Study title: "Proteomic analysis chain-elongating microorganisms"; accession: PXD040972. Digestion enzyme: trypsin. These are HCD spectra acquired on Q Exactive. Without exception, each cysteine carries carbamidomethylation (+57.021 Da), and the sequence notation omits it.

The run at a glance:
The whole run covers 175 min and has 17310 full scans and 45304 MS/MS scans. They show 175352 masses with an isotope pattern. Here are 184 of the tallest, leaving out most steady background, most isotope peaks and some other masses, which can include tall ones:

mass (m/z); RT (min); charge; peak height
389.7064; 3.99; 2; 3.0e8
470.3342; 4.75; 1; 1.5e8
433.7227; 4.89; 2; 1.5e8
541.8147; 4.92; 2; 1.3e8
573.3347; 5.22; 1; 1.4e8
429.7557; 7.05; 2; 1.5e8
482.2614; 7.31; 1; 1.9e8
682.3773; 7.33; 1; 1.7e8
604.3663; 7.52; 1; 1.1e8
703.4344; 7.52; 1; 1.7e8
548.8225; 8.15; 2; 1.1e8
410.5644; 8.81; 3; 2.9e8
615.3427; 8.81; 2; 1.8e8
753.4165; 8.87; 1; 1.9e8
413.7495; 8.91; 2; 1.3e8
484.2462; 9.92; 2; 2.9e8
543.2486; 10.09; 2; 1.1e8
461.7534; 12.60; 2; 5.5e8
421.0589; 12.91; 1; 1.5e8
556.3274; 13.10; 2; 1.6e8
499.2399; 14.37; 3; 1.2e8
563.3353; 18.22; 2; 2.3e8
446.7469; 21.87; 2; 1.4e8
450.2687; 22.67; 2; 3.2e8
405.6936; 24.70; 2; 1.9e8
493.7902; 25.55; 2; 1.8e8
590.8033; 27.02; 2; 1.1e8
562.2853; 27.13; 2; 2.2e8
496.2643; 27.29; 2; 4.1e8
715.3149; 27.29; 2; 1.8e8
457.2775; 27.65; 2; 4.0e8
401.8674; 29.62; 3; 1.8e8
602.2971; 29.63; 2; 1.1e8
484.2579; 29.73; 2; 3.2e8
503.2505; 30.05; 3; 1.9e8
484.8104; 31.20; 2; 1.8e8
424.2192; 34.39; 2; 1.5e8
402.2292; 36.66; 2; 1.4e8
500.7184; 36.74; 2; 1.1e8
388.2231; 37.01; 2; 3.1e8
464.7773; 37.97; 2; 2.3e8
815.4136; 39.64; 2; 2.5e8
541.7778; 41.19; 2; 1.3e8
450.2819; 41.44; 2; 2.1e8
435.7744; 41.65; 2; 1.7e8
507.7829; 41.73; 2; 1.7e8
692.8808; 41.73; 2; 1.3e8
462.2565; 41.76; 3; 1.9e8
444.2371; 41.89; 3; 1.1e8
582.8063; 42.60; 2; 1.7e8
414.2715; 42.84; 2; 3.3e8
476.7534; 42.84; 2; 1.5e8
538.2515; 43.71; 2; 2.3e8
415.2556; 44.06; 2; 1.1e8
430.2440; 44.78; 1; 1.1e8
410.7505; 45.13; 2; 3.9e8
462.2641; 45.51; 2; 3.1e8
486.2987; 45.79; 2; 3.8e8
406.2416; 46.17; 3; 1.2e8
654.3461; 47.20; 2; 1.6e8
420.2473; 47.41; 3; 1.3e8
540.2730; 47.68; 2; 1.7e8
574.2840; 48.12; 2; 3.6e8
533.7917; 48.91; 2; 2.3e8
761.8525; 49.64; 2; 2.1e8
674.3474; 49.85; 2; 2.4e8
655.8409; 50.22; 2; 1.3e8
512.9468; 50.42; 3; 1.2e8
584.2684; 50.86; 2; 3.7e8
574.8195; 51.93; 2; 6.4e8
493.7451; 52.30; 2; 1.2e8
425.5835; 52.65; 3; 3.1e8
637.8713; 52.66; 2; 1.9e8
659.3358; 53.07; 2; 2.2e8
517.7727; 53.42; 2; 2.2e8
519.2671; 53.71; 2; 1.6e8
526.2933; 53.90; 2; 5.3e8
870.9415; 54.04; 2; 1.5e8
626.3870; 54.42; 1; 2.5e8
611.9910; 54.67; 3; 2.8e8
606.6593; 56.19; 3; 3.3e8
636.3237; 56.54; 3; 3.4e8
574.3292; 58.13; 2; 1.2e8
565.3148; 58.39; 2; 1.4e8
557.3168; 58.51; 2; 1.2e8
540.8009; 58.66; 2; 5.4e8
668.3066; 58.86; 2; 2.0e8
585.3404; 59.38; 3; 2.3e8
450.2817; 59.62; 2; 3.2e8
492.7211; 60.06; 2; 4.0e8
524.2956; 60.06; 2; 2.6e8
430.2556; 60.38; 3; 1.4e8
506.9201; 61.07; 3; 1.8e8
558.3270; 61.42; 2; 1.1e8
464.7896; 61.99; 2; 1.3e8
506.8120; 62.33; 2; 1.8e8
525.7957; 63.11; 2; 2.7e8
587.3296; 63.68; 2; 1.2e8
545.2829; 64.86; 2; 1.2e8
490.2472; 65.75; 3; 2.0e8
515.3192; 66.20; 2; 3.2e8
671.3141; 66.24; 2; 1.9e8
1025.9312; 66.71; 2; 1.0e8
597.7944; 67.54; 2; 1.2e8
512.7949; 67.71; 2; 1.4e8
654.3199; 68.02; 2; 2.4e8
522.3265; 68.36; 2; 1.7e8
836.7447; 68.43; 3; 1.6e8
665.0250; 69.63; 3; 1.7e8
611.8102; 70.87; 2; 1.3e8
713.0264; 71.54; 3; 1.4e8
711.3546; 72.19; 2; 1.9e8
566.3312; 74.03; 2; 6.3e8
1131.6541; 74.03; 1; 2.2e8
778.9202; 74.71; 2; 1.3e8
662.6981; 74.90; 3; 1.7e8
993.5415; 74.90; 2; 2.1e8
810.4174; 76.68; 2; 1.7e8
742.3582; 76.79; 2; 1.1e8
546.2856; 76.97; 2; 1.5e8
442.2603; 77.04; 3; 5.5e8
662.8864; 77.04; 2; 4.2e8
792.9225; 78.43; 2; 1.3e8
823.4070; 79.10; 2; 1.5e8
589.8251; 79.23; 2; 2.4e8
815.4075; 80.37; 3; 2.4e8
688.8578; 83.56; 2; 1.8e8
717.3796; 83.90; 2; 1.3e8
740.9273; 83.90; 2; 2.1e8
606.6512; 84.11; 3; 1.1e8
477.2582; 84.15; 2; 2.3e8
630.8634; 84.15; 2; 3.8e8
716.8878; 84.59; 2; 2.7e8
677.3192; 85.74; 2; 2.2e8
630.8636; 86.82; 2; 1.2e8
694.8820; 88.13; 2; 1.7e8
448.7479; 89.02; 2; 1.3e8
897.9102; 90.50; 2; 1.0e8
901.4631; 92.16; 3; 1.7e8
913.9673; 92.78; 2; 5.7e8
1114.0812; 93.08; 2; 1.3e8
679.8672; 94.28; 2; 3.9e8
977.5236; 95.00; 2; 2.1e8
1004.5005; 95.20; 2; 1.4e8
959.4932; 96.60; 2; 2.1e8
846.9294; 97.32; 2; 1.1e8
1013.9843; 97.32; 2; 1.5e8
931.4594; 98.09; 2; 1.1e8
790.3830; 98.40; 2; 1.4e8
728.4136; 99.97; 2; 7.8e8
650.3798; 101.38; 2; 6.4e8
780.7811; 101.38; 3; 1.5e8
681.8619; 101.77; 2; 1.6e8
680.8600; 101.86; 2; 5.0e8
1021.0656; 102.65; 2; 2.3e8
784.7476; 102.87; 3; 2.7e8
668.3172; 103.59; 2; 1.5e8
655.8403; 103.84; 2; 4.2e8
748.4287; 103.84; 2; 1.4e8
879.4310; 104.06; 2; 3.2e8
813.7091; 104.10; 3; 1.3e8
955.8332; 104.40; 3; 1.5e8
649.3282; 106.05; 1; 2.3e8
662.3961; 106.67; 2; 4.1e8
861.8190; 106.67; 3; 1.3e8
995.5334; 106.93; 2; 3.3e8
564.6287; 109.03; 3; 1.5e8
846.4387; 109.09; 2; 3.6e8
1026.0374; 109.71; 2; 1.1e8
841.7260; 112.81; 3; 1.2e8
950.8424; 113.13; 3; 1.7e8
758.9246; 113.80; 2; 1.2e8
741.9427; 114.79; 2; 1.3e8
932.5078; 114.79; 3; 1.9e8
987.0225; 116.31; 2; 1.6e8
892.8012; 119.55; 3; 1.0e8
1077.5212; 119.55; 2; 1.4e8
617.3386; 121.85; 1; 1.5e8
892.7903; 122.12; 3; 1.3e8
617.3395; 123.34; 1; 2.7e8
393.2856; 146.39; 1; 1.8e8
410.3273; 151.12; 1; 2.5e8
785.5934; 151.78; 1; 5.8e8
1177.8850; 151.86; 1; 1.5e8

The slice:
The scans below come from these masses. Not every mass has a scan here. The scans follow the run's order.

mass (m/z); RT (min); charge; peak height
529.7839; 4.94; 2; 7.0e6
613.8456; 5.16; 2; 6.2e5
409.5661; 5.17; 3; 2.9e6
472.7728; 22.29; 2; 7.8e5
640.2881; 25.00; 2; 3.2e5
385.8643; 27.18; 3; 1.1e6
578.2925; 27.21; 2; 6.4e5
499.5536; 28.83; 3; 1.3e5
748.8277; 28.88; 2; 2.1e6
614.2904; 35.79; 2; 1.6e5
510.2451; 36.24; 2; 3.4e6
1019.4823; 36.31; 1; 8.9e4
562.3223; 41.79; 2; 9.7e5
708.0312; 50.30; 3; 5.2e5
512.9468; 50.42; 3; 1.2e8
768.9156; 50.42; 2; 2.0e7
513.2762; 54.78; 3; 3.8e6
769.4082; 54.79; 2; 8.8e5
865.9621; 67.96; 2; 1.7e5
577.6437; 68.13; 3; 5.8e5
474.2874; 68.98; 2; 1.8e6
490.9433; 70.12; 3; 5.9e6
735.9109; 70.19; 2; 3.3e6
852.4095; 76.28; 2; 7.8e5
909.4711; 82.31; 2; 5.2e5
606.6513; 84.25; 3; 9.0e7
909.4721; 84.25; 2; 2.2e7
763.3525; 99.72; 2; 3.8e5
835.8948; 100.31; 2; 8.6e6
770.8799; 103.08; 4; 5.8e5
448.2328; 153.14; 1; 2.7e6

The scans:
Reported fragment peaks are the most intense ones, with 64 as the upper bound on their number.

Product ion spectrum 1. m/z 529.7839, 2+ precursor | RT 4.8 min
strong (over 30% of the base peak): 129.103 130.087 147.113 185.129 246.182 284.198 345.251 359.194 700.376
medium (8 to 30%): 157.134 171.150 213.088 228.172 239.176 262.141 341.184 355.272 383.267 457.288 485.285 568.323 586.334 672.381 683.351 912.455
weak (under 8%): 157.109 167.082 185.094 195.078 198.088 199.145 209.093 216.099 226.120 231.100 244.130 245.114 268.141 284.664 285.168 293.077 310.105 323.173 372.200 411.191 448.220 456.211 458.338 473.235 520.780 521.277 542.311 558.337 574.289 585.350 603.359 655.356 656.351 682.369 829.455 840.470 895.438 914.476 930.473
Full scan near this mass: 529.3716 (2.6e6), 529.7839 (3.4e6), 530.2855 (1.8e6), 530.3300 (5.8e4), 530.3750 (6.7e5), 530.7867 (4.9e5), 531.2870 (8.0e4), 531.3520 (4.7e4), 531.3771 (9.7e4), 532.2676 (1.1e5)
Annotated peaks:
* 147.113 = y1 +K
* 262.141 = y2 +D
* 359.194 = y3 +P
* 473.235 = y4 +N
* 574.289 = y5 +T
* 285.168 = b2 +RQ
* 372.200 = b3 +S
* 485.285 = b4 +I
* 586.334 = b5 +T
* 700.376 = b6 +N
* 912.455 = b8 +PD
* 129.103 = y1-H2O
* 130.087 = y1-NH3
* 244.130 = y2-H2O
* 245.114 = y2-NH3
* 341.184 = y3-H2O
* 456.211 = y4-NH3
* 268.141 = b2-NH3
* 568.323 = b5-H2O
* 284.664 = b5-H2O++
* 682.369 = b6-H2O
* 683.351 = b6-NH3
* 895.438 = b8-NH3
* 448.220 = b8-NH3++
* 457.288 = a4
* 558.337 = a5
* 672.381 = a6
* 520.780 = precursor-H2O++
* 521.277 = precursor-NH3++
* 185.094 = int. PD-CO
* 198.088 = int. QS-H2O
* 213.088 = int. PD
* 216.099 = int. QS
Potential peptides:
- RQSITNPDK: 99%

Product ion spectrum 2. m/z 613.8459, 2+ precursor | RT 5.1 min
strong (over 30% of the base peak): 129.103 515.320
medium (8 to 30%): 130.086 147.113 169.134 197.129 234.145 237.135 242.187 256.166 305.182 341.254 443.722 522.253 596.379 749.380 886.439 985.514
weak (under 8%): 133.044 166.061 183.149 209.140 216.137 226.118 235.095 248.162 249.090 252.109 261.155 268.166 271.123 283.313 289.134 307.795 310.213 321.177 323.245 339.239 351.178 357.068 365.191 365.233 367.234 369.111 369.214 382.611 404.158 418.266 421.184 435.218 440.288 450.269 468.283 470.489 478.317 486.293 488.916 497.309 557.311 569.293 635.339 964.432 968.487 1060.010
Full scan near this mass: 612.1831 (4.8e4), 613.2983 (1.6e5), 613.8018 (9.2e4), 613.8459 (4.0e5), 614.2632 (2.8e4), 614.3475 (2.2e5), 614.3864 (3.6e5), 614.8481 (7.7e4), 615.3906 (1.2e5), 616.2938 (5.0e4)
Annotated peaks:
* 147.113 = y1 +K
* 234.145 = y2 +S
* 321.177 = y3 +S
* 435.218 = y4 +N
* 522.253 = y5 +S
* 635.339 = y6 +I
* 749.380 = y7 +N
* 886.439 = y8 +H
* 443.722 = y8++
* 985.514 = y9 +V
* 557.311 = y10++ +K
* 242.187 = b2 +IK
* 341.254 = b3 +V
* 478.317 = b4 +H
* 129.103 = y1-H2O
* 130.086 = y1-NH3
* 216.137 = y2-H2O
* 968.487 = y9-NH3
* 323.245 = b3-H2O
* 351.178 = int. VHN
* 365.191 = int. HNI
* 365.233 = int. KVH
Potential peptides:
- IKVHNISNSSK: 99%

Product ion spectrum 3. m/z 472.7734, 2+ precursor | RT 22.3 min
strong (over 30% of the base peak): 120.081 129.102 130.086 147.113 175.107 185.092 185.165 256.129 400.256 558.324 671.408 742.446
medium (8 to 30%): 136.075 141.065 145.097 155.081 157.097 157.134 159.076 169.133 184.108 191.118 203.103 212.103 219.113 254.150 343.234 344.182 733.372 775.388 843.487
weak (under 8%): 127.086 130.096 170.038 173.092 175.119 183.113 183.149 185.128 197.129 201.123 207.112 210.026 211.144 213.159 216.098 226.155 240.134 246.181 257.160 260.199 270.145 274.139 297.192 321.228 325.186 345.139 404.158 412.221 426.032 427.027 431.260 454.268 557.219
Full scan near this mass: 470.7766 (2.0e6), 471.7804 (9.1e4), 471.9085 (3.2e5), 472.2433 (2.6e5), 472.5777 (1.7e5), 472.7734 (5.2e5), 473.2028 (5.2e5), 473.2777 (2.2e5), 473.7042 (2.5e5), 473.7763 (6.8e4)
Annotated peaks:
* 147.113 = y1 +K
* 246.181 = y2 +V
* 343.234 = y3 +P
* 400.256 = y4 +G
* 558.324 = y6 +SA
* 671.408 = y7 +L
* 742.446 = y8 +A
* 843.487 = y9 +T
* 203.103 = b2 +TT
* 274.139 = b3 +A
* 129.102 = y1-H2O
* 130.086 = y1-NH3
* 454.268 = y5-NH3
* 185.092 = b2-H2O
* 256.129 = b3-H2O
* 175.107 = a2
* 127.086 = int. GP-CO
* 141.065 = int. SA-H2O
* 145.097 = int. TA-CO
* 155.081 = int. GP
* 157.134 = int. AL-CO
* 159.076 = int. SA
* 169.133 = int. PV-CO
* 173.092 = int. TA
* 183.113 = int. LS-H2O
* 185.128 = int. AL
* 197.129 = int. PV
* 201.123 = int. LS
* 216.098 = int. SAG
* 254.150 = int. GPV
* 325.186 = int. AGPV
Potential peptides:
- TTALSAGPVK: 99%

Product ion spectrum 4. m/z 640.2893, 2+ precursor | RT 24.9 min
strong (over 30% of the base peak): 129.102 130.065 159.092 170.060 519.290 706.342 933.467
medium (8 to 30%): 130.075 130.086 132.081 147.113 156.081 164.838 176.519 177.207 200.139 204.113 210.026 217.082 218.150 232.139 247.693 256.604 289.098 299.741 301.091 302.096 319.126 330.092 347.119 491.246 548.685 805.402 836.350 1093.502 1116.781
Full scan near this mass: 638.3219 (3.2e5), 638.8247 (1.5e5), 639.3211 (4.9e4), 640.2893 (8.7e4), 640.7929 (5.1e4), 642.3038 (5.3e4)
Annotated peaks:
* 147.113 = y1 +K
* 218.150 = y2 +A
* 491.246 = y5 +GSE
* 706.342 = y7 +SQ
* 805.402 = y8 +V
* 933.467 = y10 +GA
* 1093.502 = y11 +C
* 347.119 = b2 +WC
* 129.102 = y1-H2O
* 130.086 = y1-NH3
* 200.139 = y2-H2O
* 319.126 = a2
* 217.082 = int. SE
* 289.098 = int. CGA
* 159.092 = imm. W
Potential peptides:
- WCGAVSQGSEAK: 99%

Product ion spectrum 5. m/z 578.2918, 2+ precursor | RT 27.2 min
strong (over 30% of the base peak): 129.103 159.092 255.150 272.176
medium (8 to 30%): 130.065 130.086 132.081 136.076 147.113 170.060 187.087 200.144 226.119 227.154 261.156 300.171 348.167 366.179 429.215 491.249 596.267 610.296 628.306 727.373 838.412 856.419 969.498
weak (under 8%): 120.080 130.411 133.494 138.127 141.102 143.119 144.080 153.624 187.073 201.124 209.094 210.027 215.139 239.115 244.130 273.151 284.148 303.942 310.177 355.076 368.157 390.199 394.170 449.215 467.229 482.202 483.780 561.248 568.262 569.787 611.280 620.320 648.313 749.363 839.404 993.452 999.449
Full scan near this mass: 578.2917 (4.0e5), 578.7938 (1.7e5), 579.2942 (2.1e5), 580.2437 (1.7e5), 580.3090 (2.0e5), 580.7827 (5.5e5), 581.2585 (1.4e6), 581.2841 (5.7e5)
Annotated peaks:
* 147.113 = y1 +K
* 261.156 = y2 +N
* 390.199 = y3 +E
* 491.249 = y4 +T
* 628.306 = y5 +H
* 727.373 = y6 +V
* 856.419 = y7 +E
* 969.498 = y8 +I
* 300.171 = b2 +WI
* 429.215 = b3 +E
* 129.103 = y1-H2O
* 130.086 = y1-NH3
* 244.130 = y2-NH3
* 610.296 = y5-H2O
* 611.280 = y5-NH3
* 838.412 = y7-H2O
* 272.176 = a2
* 569.787 = precursor-NH3++
* 239.115 = int. HT
* 348.167 = int. EVH-H2O
* 366.179 = int. EVH
* 368.157 = int. HTE
* 467.229 = int. EVHT
* 482.202 = int. HTEN
* 159.092 = imm. W
Potential peptides:
- WIEVHTENK: 99%

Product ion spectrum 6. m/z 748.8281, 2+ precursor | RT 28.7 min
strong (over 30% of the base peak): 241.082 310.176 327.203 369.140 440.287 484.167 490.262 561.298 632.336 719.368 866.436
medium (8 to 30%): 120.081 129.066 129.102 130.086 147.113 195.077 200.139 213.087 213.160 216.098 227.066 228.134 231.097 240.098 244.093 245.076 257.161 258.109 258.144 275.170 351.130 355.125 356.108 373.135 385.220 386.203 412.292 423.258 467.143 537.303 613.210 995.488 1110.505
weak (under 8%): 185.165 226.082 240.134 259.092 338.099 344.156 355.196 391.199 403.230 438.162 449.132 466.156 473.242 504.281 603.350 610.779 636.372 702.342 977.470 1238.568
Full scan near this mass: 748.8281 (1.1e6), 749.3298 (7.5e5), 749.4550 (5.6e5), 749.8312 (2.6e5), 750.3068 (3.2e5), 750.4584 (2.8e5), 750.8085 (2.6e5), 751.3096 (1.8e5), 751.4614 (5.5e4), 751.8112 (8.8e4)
Annotated peaks:
* 147.113 = y1 +K
* 275.170 = y2 +Q
* 403.230 = y3 +Q
* 490.262 = y4 +S
* 561.298 = y5 +A
* 632.336 = y6 +A
* 719.368 = y7 +S
* 866.436 = y8 +F
* 995.488 = y9 +E
* 1110.505 = y10 +D
* 1238.568 = y11 +Q
* 259.092 = b2 +EE
* 129.102 = y1-H2O
* 130.086 = y1-NH3
* 257.161 = y2-H2O
* 258.144 = y2-NH3
* 385.220 = y3-H2O
* 386.203 = y3-NH3
* 702.342 = y7-NH3
* 977.470 = y9-H2O
* 610.779 = y11-H2O++
* 241.082 = b2-H2O
* 369.140 = b3-H2O
* 484.167 = b4-H2O
* 613.210 = b5-H2O
* 231.097 = a2
* 216.098 = int. SQ
* 227.066 = int. DE-H2O
* 240.098 = int. EQ-H2O
* 244.093 = int. QD
* 245.076 = int. DE
* 258.109 = int. EQ
* 344.156 = int. SQQ
* 355.125 = int. EQD-H2O
* 373.135 = int. EQD
* 120.081 = imm. F
Potential peptides:
- EEQDEFSAASQQK: 99%

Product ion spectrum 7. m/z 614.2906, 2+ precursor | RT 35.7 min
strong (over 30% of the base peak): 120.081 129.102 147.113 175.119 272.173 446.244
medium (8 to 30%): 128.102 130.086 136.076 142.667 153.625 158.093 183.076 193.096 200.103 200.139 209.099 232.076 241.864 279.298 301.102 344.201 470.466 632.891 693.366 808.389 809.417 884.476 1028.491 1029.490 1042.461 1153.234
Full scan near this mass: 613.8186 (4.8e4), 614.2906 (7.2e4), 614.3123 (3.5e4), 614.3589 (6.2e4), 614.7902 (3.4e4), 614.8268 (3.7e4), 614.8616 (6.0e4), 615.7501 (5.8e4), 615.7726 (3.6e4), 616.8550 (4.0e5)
Annotated peaks:
* 175.119 = y1 +R
* 693.366 = y7
* 808.389 = y8 +D
* 1028.491 = y10 +GY
* 200.103 = b2 +AQ
* 158.093 = y1-NH3
* 183.076 = b2-NH3
* 136.076 = imm. Y
* 1029.490 = y10 13C
Potential peptides:
- AQGYDGAVYGAR: 80%

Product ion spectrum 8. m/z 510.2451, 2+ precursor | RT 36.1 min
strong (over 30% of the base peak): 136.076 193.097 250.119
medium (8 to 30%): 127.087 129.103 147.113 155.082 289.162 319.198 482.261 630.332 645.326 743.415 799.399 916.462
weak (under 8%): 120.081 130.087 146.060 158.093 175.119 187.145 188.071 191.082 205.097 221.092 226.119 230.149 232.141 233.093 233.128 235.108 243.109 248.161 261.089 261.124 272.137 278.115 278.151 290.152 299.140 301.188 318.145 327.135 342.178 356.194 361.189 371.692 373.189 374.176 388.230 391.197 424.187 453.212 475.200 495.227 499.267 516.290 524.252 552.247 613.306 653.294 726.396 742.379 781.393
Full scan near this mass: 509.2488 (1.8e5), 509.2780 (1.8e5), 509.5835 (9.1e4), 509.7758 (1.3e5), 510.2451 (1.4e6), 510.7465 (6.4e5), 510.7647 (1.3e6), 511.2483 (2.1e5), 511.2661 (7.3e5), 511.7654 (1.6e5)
Annotated peaks:
* 147.113 = y1 +K
* 248.161 = y2 +T
* 319.198 = y3 +A
* 482.261 = y4 +Y
* 645.326 = y5 +Y
* 742.379 = y6 +P
* 371.692 = y6++
* 799.399 = y7 +G
* 221.092 = b2 +GY
* 278.115 = b3 +G
* 129.103 = y1-H2O
* 130.087 = y1-NH3
* 230.149 = y2-H2O
* 301.188 = y3-H2O
* 781.393 = y7-H2O
* 391.197 = y7-H2O++
* 193.097 = a2
* 250.119 = a3
* 127.087 = int. GP-CO
* 155.082 = int. GP
* 233.128 = int. PY-CO
* 235.108 = int. YA
* 261.124 = int. PY
* 299.140 = int. YY-CO
* 318.145 = int. YGP
* 327.135 = int. YY
* 424.187 = int. PYY
* 495.227 = int. PYYA
* 136.076 = imm. Y
Potential peptides:
- GYGPYYATK: 99%

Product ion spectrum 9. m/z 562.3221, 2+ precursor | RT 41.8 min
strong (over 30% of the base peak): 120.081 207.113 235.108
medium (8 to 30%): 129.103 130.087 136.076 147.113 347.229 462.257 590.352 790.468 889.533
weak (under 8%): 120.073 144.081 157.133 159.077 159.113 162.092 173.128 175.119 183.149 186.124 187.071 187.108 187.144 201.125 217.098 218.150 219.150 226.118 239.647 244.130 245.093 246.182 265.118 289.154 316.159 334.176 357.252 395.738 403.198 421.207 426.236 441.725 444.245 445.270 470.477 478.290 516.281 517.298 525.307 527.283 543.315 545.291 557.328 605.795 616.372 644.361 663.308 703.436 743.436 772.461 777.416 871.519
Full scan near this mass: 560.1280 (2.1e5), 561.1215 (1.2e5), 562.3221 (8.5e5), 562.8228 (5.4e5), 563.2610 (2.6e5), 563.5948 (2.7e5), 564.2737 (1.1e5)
Annotated peaks:
* 147.113 = y1 +K
* 246.182 = y2 +V
* 347.229 = y3 +T
* 462.257 = y4 +D
* 590.352 = y5 +K
* 703.436 = y6 +I
* 790.468 = y7 +S
* 395.738 = y7++
* 889.533 = y8 +V
* 445.270 = y8++
* 235.108 = b2 +SF
* 334.176 = b3 +V
* 421.207 = b4 +S
* 777.416 = b7 +IKD
* 129.103 = y1-H2O
* 130.087 = y1-NH3
* 444.245 = y4-H2O
* 772.461 = y7-H2O
* 871.519 = y8-H2O
* 217.098 = b2-H2O
* 403.198 = b4-H2O
* 516.281 = b5-H2O
* 207.113 = a2
* 159.113 = int. VS-CO
* 173.128 = int. SI-CO
* 187.108 = int. VS
* 201.125 = int. SI
* 244.130 = int. KD
* 120.081 = imm. F
Potential peptides:
- SFVSIKDTVK: 99%

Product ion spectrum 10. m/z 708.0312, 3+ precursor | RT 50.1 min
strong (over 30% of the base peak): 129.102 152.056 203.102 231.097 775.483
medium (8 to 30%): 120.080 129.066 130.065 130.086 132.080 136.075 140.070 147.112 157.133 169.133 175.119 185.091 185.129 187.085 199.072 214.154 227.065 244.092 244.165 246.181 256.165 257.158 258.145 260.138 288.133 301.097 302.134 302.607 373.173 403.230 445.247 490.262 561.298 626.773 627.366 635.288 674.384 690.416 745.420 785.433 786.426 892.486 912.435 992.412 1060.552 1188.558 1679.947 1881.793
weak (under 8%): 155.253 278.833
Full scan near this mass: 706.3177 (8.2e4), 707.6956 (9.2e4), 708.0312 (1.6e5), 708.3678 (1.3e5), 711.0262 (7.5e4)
Annotated peaks:
* 147.112 = y1 +K
* 403.230 = y3 +QQ
* 490.262 = y4 +S
* 561.298 = y5 +A
* 674.384 = y6 +L
* 745.420 = y7 +A
* 892.486 = y8 +F
* 129.102 = y1-H2O
* 130.086 = y1-NH3
* 258.145 = y2-NH3
* 120.080 = imm. F
Potential peptides:
- WGITREDQDKFALASQQK at M+1: 90%

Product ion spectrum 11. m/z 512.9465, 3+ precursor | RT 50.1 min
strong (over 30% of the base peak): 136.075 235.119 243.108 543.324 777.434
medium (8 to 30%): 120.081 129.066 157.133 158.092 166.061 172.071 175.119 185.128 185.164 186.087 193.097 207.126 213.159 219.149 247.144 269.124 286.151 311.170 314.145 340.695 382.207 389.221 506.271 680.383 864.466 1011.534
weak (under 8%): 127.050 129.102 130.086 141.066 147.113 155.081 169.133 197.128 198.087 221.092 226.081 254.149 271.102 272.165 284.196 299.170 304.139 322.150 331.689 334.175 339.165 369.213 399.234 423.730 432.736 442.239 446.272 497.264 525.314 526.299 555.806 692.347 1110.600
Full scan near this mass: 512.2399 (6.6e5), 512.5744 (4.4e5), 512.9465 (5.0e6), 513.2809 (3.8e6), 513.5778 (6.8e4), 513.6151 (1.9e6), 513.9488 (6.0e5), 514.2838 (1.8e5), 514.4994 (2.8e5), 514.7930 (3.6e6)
Annotated peaks:
* 175.119 = y1 +R
* 446.272 = y4 +TAV
* 543.324 = y5 +P
* 272.165 = y5++
* 680.383 = y6 +H
* 340.695 = y6++
* 777.434 = y7 +P
* 389.221 = y7++
* 864.466 = y8 +S
* 432.736 = y8++
* 1011.534 = y9 +F
* 506.271 = y9++
* 1110.600 = y10 +V
* 555.806 = y10++
* 129.066 = b2 +AG
* 243.108 = b3 +N
* 314.145 = b4 +A
* 526.299 = b6 +IV
* 158.092 = y1-NH3
* 525.314 = y5-H2O
* 331.689 = y6-H2O++
* 423.730 = y8-H2O++
* 497.264 = y9-H2O++
* 226.081 = b3-NH3
* 286.151 = a4
* 157.133 = int. AI-CO
* 172.071 = int. GN
* 185.128 = int. AI
* 185.164 = int. IV-CO
* 186.087 = int. NA
* 213.159 = int. IV
* 219.149 = int. VF-CO
* 235.119 = int. PH
* 247.144 = int. VF
* 284.196 = int. AIV
* 299.170 = int. NAI
* 304.139 = int. SPH-H2O
* 322.150 = int. SPH
* 334.175 = int. VFS
* 369.213 = int. PTAV
* 120.081 = imm. F
Potential peptides:
- AGNAIVFSPHPTAVR: 99%

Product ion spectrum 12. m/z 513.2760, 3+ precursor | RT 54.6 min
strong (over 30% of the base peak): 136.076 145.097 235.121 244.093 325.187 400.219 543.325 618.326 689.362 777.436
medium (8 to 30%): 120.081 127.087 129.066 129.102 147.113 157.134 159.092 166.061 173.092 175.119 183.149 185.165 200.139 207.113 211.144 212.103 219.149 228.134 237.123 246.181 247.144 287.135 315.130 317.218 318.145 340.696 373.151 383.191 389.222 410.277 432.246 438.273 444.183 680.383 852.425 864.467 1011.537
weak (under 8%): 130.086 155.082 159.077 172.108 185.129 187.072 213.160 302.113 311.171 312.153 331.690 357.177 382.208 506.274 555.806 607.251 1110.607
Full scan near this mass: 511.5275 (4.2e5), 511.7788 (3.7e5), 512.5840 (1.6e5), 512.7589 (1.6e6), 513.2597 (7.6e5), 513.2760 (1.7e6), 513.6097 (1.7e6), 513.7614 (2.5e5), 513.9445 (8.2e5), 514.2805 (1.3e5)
Relative to scan 11, this peptide measures about 0.99 Da heavier. The peaks in common include scan 11's y6++, y7, y7++, y8, y9, y9++, y10 and y10++. Shifted by that mass: scan 11's b3 to 244.093, b4 to 315.130.
Annotated peaks:
* 175.119 = y1 +R
* 543.325 = y5
* 680.383 = y6 +H
* 340.696 = y6++
* 777.436 = y7 +P
* 389.222 = y7++
* 864.467 = y8 +S
* 1011.537 = y9 +F
* 506.274 = y9++
* 1110.607 = y10 +V
* 555.806 = y10++
* 432.246 = y12+++ +AI
* 129.066 = b2 +AG
* 244.093 = b3 +N[+0.9840]
* 315.130 = b4 +A
* 331.690 = y6-H2O++
* 287.135 = a4
* 357.177 = int. GN[+0.9840]AI
* 120.081 = imm. F
Potential peptides:
- AGN[+0.9840]AIVFSPHPTAVR: 98%

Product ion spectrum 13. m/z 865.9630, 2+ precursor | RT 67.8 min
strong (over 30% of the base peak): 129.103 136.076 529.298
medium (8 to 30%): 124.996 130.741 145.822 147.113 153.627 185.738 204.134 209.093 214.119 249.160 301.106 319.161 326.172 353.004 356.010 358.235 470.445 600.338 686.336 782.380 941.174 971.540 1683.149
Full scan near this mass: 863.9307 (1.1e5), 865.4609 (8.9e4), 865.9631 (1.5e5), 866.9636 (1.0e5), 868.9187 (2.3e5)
Annotated peaks:
* 147.113 = y1 +K
* 204.134 = y2 +G
* 319.161 = y3 +D
* 529.298 = y5 +PI
* 600.338 = y6 +A
* 129.103 = y1-H2O
* 326.172 = int. PID
Potential peptides:
- KINVDMISQTAPIDGK at M+1: 90%

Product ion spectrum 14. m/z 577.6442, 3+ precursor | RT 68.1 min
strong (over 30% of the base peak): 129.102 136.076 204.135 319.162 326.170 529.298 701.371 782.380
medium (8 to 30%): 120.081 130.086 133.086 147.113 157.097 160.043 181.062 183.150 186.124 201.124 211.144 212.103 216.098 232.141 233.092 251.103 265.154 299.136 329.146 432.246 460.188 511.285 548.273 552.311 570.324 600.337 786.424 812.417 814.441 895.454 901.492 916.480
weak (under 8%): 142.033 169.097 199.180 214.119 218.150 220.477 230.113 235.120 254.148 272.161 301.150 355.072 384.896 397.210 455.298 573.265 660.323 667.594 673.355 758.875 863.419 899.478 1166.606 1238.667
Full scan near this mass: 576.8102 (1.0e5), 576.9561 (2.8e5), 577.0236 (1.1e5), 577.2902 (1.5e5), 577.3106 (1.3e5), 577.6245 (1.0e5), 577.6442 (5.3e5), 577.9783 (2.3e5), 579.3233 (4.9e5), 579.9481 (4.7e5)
Annotated peaks:
* 147.113 = y1 +K
* 204.135 = y2 +G
* 319.162 = y3 +D
* 432.246 = y4 +I
* 529.298 = y5 +P
* 265.154 = y5++
* 600.337 = y6 +A
* 916.480 = y9 +SQT
* 455.298 = b4
* 570.324 = b5 +D
* 701.371 = b6 +M
* 814.441 = b7 +I
* 901.492 = b8 +S
* 129.102 = y1-H2O
* 130.086 = y1-NH3
* 186.124 = y2-H2O
* 301.150 = y3-H2O
* 511.285 = y5-H2O
* 812.417 = y8-NH3
* 552.311 = b5-H2O
* 169.097 = int. AP
* 183.150 = int. PI-CO
* 201.124 = int. IS
* 211.144 = int. PI
* 212.103 = int. QT-H2O
* 214.119 = int. NV
* 216.098 = int. SQ
* 230.113 = int. QT
* 326.170 = int. PID
* 329.146 = int. NVD
* 397.210 = int. APID
* 460.188 = int. NVDM
Potential peptides:
- KINVDMISQTAPIDGK at M+1: 99%

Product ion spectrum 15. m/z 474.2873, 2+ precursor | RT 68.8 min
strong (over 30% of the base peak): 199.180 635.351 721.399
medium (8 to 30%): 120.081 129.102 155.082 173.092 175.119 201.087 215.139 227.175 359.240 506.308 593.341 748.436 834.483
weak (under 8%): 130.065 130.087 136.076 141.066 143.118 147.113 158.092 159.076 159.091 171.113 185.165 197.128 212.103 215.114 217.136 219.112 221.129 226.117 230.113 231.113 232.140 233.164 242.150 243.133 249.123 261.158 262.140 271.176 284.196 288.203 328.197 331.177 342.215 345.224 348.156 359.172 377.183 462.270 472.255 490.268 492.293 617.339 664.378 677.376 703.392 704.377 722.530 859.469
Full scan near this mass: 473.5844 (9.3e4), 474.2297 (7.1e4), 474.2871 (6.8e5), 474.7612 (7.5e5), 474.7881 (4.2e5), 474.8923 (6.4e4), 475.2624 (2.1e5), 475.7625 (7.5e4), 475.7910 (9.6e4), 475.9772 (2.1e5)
Annotated peaks:
* 175.119 = y1 +R
* 232.140 = y2 +G
* 345.224 = y3 +I
* 492.293 = y4 +F
* 593.341 = y5 +T
* 664.378 = y6 +A
* 721.399 = y7 +G
* 834.483 = y8 +I
* 227.175 = b2 +LI
* 284.196 = b3 +G
* 158.092 = y1-NH3
* 215.114 = y2-NH3
* 328.197 = y3-NH3
* 703.392 = y7-H2O
* 704.377 = y7-NH3
* 199.180 = a2
* 143.118 = int. IG-CO
* 155.082 = int. AT-H2O
* 171.113 = int. IG
* 173.092 = int. AT
* 212.103 = int. GAT-H2O
* 221.129 = int. TF-CO
* 230.113 = int. GAT
* 231.113 = int. TF-H2O
* 233.164 = int. FI-CO
* 242.150 = int. IGA
* 249.123 = int. TF
* 261.158 = int. FI
* 377.183 = int. GATF
* 120.081 = imm. F
Potential peptides:
- LIGATFIGR: 99%

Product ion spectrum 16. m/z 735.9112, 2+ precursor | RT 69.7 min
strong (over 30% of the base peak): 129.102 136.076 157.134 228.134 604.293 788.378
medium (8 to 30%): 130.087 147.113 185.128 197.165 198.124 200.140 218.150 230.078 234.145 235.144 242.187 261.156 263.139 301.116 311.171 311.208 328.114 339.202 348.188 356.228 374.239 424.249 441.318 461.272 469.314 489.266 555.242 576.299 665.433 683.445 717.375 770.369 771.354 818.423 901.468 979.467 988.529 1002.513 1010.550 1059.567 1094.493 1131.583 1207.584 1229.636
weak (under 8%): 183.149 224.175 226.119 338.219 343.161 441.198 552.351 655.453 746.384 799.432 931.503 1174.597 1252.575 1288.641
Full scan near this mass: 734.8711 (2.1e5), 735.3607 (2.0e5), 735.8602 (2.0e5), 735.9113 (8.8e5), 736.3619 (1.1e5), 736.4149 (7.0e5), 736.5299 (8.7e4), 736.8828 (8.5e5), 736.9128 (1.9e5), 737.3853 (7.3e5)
Annotated peaks:
* 147.113 = y1 +K
* 234.145 = y2 +S
* 348.188 = y3 +N
* 461.272 = y4 +L
* 576.299 = y5 +D
* 788.378 = y7 +PD
* 901.468 = y8 +I
* 1002.513 = y9 +T
* 1229.636 = y11 +NI
* 242.187 = b2 +KL
* 356.228 = b3 +N
* 469.314 = b4 +I
* 683.445 = b6 +TI
* 1010.550 = b9 +PDD
* 129.102 = y1-H2O
* 130.087 = y1-NH3
* 770.369 = y7-H2O
* 771.354 = y7-NH3
* 224.175 = b2-H2O
* 338.219 = b3-H2O
* 339.202 = b3-NH3
* 552.351 = b5-H2O
* 665.433 = b6-H2O
* 441.318 = a4
* 655.453 = a6
* 328.114 = int. PDD
* 343.161 = int. DLN
* 441.198 = int. IPDD
* 555.242 = int. PDDLN
Potential peptides:
- KLNITIPDDLNSK: 99%

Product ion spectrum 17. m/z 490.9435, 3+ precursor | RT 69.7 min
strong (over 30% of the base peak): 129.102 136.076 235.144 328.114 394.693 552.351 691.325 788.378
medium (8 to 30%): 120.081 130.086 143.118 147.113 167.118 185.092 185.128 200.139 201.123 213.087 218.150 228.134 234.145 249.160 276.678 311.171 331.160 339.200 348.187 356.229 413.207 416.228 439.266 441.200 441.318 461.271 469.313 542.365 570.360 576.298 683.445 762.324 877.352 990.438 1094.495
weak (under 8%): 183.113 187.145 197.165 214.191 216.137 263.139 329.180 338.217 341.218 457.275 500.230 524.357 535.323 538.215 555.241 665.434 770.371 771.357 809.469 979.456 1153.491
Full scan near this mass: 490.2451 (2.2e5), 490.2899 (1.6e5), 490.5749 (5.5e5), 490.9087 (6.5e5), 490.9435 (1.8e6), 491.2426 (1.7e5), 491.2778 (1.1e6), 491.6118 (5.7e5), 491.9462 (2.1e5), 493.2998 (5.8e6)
The same neutral mass as scan 16, at another charge and at about the same time. The peaks in common include scan 16's b4, b6, y1, y2, y3, y4, y5 and y7.
Annotated peaks:
* 147.113 = y1 +K
* 234.145 = y2 +S
* 348.187 = y3 +N
* 461.271 = y4 +L
* 576.298 = y5 +D
* 691.325 = y6 +D
* 788.378 = y7 +P
* 394.693 = y7++
* 356.229 = b3 +KLN
* 469.313 = b4 +I
* 570.360 = b5 +T
* 683.445 = b6 +I
* 129.102 = y1-H2O
* 130.086 = y1-NH3
* 216.137 = y2-H2O
* 331.160 = y3-NH3
* 770.371 = y7-H2O
* 771.357 = y7-NH3
* 338.217 = b3-H2O
* 339.200 = b3-NH3
* 552.351 = b5-H2O
* 276.678 = b5-H2O++
* 665.434 = b6-H2O
* 214.191 = a2
* 441.318 = a4
* 542.365 = a5
* 185.092 = int. PD-CO
* 200.139 = int. LN-CO
* 213.087 = int. PD
* 228.134 = int. LN
* 311.171 = int. NIT-H2O
* 328.114 = int. PDD
* 329.180 = int. NIT
* 341.218 = int. LNI
* 441.200 = int. IPDD
* 555.241 = int. PDDLN
Potential peptides:
- KLNITIPDDLNSK: 99%

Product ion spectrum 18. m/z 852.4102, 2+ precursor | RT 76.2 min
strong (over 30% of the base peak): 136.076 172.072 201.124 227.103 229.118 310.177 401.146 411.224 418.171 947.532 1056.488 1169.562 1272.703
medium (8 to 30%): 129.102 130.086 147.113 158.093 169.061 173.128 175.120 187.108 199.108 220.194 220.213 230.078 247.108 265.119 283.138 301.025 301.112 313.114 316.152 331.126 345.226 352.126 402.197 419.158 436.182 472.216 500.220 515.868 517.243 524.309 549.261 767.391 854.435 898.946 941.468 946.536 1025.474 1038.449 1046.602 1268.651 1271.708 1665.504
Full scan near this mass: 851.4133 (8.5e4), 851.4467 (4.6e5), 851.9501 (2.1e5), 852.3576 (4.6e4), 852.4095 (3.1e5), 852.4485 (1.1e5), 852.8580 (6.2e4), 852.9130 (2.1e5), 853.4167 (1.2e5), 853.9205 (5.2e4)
Annotated peaks:
* 147.113 = y1 +K
* 310.177 = y2 +Y
* 411.224 = y3 +T
* 524.309 = y4 +I
* 767.391 = y7 +GAD
* 854.435 = y8 +S
* 941.468 = y9 +S
* 1056.488 = y10 +D
* 1169.562 = y11 +L
* 1268.651 = y12 +V
* 172.072 = b2 +GN
* 436.182 = b4 +YT
* 129.102 = y1-H2O
* 130.086 = y1-NH3
* 418.171 = b4-H2O
* 419.158 = b4-NH3
* 517.243 = b5-H2O
* 173.128 = int. TV-CO
* 201.124 = int. TV
* 229.118 = int. LD
* 247.108 = int. YT-H2O
* 265.119 = int. YT
* 316.152 = int. LDS
* 331.126 = int. SGAD
* 136.076 = imm. Y
Potential peptides:
- GNYTVLDSSGADITYK: 99%

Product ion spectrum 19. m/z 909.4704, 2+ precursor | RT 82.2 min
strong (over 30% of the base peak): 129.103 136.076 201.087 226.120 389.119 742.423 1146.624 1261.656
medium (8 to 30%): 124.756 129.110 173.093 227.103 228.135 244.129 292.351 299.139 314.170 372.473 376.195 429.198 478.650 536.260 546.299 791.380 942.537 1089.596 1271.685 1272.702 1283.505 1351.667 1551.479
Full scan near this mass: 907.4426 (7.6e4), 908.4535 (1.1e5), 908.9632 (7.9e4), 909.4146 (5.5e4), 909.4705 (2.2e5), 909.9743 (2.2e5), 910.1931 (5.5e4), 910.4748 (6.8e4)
Annotated peaks:
* 376.195 = y3 +SNR
* 546.299 = y5 +GI
* 742.423 = y7 +PV
* 942.537 = y9 +SI
* 1089.596 = y10 +F
* 1146.624 = y11 +G
* 1261.656 = y12 +D
* 201.087 = b2 +AE
* 314.170 = b3 +I
* 429.198 = b4 +D
* 173.093 = a2
* 244.129 = int. DK
Potential peptides:
- AEIDKDGFSIPVGISNR: 99%

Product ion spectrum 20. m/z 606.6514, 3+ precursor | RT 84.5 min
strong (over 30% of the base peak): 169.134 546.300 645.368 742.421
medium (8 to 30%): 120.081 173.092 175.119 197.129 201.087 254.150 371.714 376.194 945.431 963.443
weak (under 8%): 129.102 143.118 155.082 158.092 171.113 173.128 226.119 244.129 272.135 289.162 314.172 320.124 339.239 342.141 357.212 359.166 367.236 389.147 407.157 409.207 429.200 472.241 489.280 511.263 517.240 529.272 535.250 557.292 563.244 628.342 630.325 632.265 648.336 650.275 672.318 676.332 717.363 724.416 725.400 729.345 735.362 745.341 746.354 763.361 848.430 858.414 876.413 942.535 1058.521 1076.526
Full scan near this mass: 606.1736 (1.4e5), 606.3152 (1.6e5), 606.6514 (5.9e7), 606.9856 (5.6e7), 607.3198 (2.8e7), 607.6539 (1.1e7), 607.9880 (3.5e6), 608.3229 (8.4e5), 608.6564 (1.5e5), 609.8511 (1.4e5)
The same neutral mass as scan 19, in a different charge state, but 2 min later. Shared peaks include that scan's b2, b3, b4, y3, y5, y7 and y9.
Annotated peaks:
* 175.119 = y1 +R
* 289.162 = y2 +N
* 376.194 = y3 +S
* 489.280 = y4 +I
* 546.300 = y5 +G
* 645.368 = y6 +V
* 742.421 = y7 +P
* 371.714 = y7++
* 942.535 = y9 +SI
* 201.087 = b2 +AE
* 314.172 = b3 +I
* 429.200 = b4 +D
* 557.292 = b5 +K
* 672.318 = b6 +D
* 729.345 = b7 +G
* 876.413 = b8 +F
* 963.443 = b9 +S
* 1076.526 = b10 +I
* 158.092 = y1-NH3
* 272.135 = y2-NH3
* 359.166 = y3-NH3
* 529.272 = y5-NH3
* 628.342 = y6-NH3
* 724.416 = y7-H2O
* 725.400 = y7-NH3
* 945.431 = b9-H2O
* 1058.521 = b10-H2O
* 173.092 = a2
* 143.118 = int. GI-CO
* 169.134 = int. PV-CO
* 171.113 = int. GI
* 197.129 = int. PV
* 244.129 = int. DK
* 254.150 = int. PVG
* 320.124 = int. DGF
* 357.212 = int. IDK
* 367.236 = int. IPVG
* 407.157 = int. DGFS
* 472.241 = int. IDKD
* 120.081 = imm. F
Potential peptides:
- AEIDKDGFSIPVGISNR: 99%

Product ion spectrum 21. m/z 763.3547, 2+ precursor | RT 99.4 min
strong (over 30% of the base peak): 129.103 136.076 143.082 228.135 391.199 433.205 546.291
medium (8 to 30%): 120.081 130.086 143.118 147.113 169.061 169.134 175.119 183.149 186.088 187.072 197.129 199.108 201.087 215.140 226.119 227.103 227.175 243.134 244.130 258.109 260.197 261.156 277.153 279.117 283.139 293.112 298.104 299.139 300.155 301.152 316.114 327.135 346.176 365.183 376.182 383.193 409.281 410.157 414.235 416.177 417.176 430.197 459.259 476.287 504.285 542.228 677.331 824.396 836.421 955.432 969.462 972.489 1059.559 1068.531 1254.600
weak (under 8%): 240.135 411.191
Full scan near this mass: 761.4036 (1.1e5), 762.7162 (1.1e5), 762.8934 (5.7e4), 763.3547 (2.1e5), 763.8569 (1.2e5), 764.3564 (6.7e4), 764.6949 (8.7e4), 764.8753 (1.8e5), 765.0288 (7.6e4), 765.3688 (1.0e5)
Annotated peaks:
* 261.156 = y2 +KN
* 376.182 = y3 +D
* 433.205 = y4 +G
* 546.291 = y5 +I
* 677.331 = y6 +M
* 824.396 = y7 +F
* 955.432 = y8 +M
* 1068.531 = y9 +L
* 1254.600 = y11 +GE
* 143.082 = b2 +AA
* 416.177 = y4-NH3
* 244.130 = a3
* 258.109 = int. AEG
* 298.104 = int. EGE-H2O
* 300.155 = int. GEL
* 301.152 = int. GDK
* 316.114 = int. EGE
* 410.157 = int. MFM
* 414.235 = int. IGDK
* 120.081 = imm. F
Potential peptides:
- AAEGELMFMIGDKN: 99%

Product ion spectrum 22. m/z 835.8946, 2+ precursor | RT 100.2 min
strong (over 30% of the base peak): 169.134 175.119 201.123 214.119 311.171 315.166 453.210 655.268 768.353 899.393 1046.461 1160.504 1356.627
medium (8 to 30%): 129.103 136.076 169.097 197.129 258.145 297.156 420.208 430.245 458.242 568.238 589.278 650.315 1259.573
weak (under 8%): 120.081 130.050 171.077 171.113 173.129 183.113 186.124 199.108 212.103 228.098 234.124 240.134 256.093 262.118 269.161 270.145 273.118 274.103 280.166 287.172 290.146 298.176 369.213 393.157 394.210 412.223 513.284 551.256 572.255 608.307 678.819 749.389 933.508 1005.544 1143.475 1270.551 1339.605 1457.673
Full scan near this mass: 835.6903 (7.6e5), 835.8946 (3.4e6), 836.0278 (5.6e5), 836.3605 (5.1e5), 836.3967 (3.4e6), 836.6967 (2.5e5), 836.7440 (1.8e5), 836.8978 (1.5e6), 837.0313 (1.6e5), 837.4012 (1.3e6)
Annotated peaks:
* 175.119 = y1 +R
* 290.146 = y2 +D
* 453.210 = y3 +Y
* 568.238 = y4 +D
* 655.268 = y5 +S
* 768.353 = y6 +I
* 899.393 = y7 +M
* 1046.461 = y8 +F
* 1160.504 = y9 +N
* 1259.573 = y10 +V
* 1356.627 = y11 +P
* 678.819 = y11++
* 1457.673 = y12 +T
* 214.119 = b3 +GGV
* 315.166 = b4 +T
* 412.223 = b5 +P
* 273.118 = y2-NH3
* 1143.475 = y9-NH3
* 1339.605 = y11-NH3
* 297.156 = b4-H2O
* 394.210 = b5-H2O
* 608.307 = b7-NH3
* 186.124 = a3
* 287.172 = a4
* 169.134 = int. PV-CO
* 171.113 = int. TP-CO
* 173.129 = int. VT-CO
* 183.113 = int. VT-H2O
* 197.129 = int. PV
* 199.108 = int. TP
* 201.123 = int. VT
* 234.124 = int. NF-CO
* 240.134 = int. GVT-H2O
* 258.145 = int. GVT
* 262.118 = int. NF
* 280.166 = int. VTP-H2O
* 298.176 = int. VTP
* 311.171 = int. PVN
* 393.157 = int. NFM
* 458.242 = int. PVNF
* 589.278 = int. PVNFM
* 120.081 = imm. F
* 136.076 = imm. Y
Potential peptides:
- GGVTPVNFMISDYDR: 99%

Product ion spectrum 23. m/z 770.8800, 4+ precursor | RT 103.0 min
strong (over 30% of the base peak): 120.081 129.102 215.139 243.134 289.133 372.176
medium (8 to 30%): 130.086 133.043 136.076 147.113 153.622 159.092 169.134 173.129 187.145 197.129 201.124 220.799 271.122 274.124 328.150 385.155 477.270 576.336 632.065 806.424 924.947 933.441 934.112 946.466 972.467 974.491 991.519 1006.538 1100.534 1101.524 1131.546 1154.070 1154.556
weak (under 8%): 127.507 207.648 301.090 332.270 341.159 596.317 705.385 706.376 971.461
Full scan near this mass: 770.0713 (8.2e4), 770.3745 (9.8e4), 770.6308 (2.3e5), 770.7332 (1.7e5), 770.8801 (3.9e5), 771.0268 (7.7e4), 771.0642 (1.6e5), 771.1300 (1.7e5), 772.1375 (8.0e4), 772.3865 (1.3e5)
Annotated peaks: none
Potential peptides: unknown

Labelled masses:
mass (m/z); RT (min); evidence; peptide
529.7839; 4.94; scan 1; RQSITNPDK
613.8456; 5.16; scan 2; IKVHNISNSSK
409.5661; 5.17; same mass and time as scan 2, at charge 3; IKVHNISNSSK
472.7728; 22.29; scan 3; TTALSAGPVK
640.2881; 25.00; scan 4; WCGAVSQGSEAK
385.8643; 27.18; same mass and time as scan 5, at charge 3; WIEVHTENK
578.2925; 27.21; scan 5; WIEVHTENK
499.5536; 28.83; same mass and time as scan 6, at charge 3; EEQDEFSAASQQK
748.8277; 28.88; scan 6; EEQDEFSAASQQK
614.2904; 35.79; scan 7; AQGYDGAVYGAR (uncertain)
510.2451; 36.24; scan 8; GYGPYYATK
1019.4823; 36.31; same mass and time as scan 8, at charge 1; GYGPYYATK
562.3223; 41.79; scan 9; SFVSIKDTVK
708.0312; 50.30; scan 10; WGITREDQDKFALASQQK at M+1
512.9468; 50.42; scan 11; AGNAIVFSPHPTAVR
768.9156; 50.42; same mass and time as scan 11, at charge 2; AGNAIVFSPHPTAVR
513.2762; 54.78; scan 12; AGN[+0.9840]AIVFSPHPTAVR
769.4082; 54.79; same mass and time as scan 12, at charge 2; AGN[+0.9840]AIVFSPHPTAVR
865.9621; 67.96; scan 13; KINVDMISQTAPIDGK at M+1
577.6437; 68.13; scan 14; KINVDMISQTAPIDGK at M+1
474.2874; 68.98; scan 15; LIGATFIGR
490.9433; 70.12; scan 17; KLNITIPDDLNSK
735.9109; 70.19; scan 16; KLNITIPDDLNSK
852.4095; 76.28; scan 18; GNYTVLDSSGADITYK
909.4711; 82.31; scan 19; AEIDKDGFSIPVGISNR
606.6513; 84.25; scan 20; AEIDKDGFSIPVGISNR
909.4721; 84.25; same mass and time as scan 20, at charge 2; AEIDKDGFSIPVGISNR
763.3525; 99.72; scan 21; AAEGELMFMIGDKN
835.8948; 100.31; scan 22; GGVTPVNFMISDYDR
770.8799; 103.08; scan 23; unknown
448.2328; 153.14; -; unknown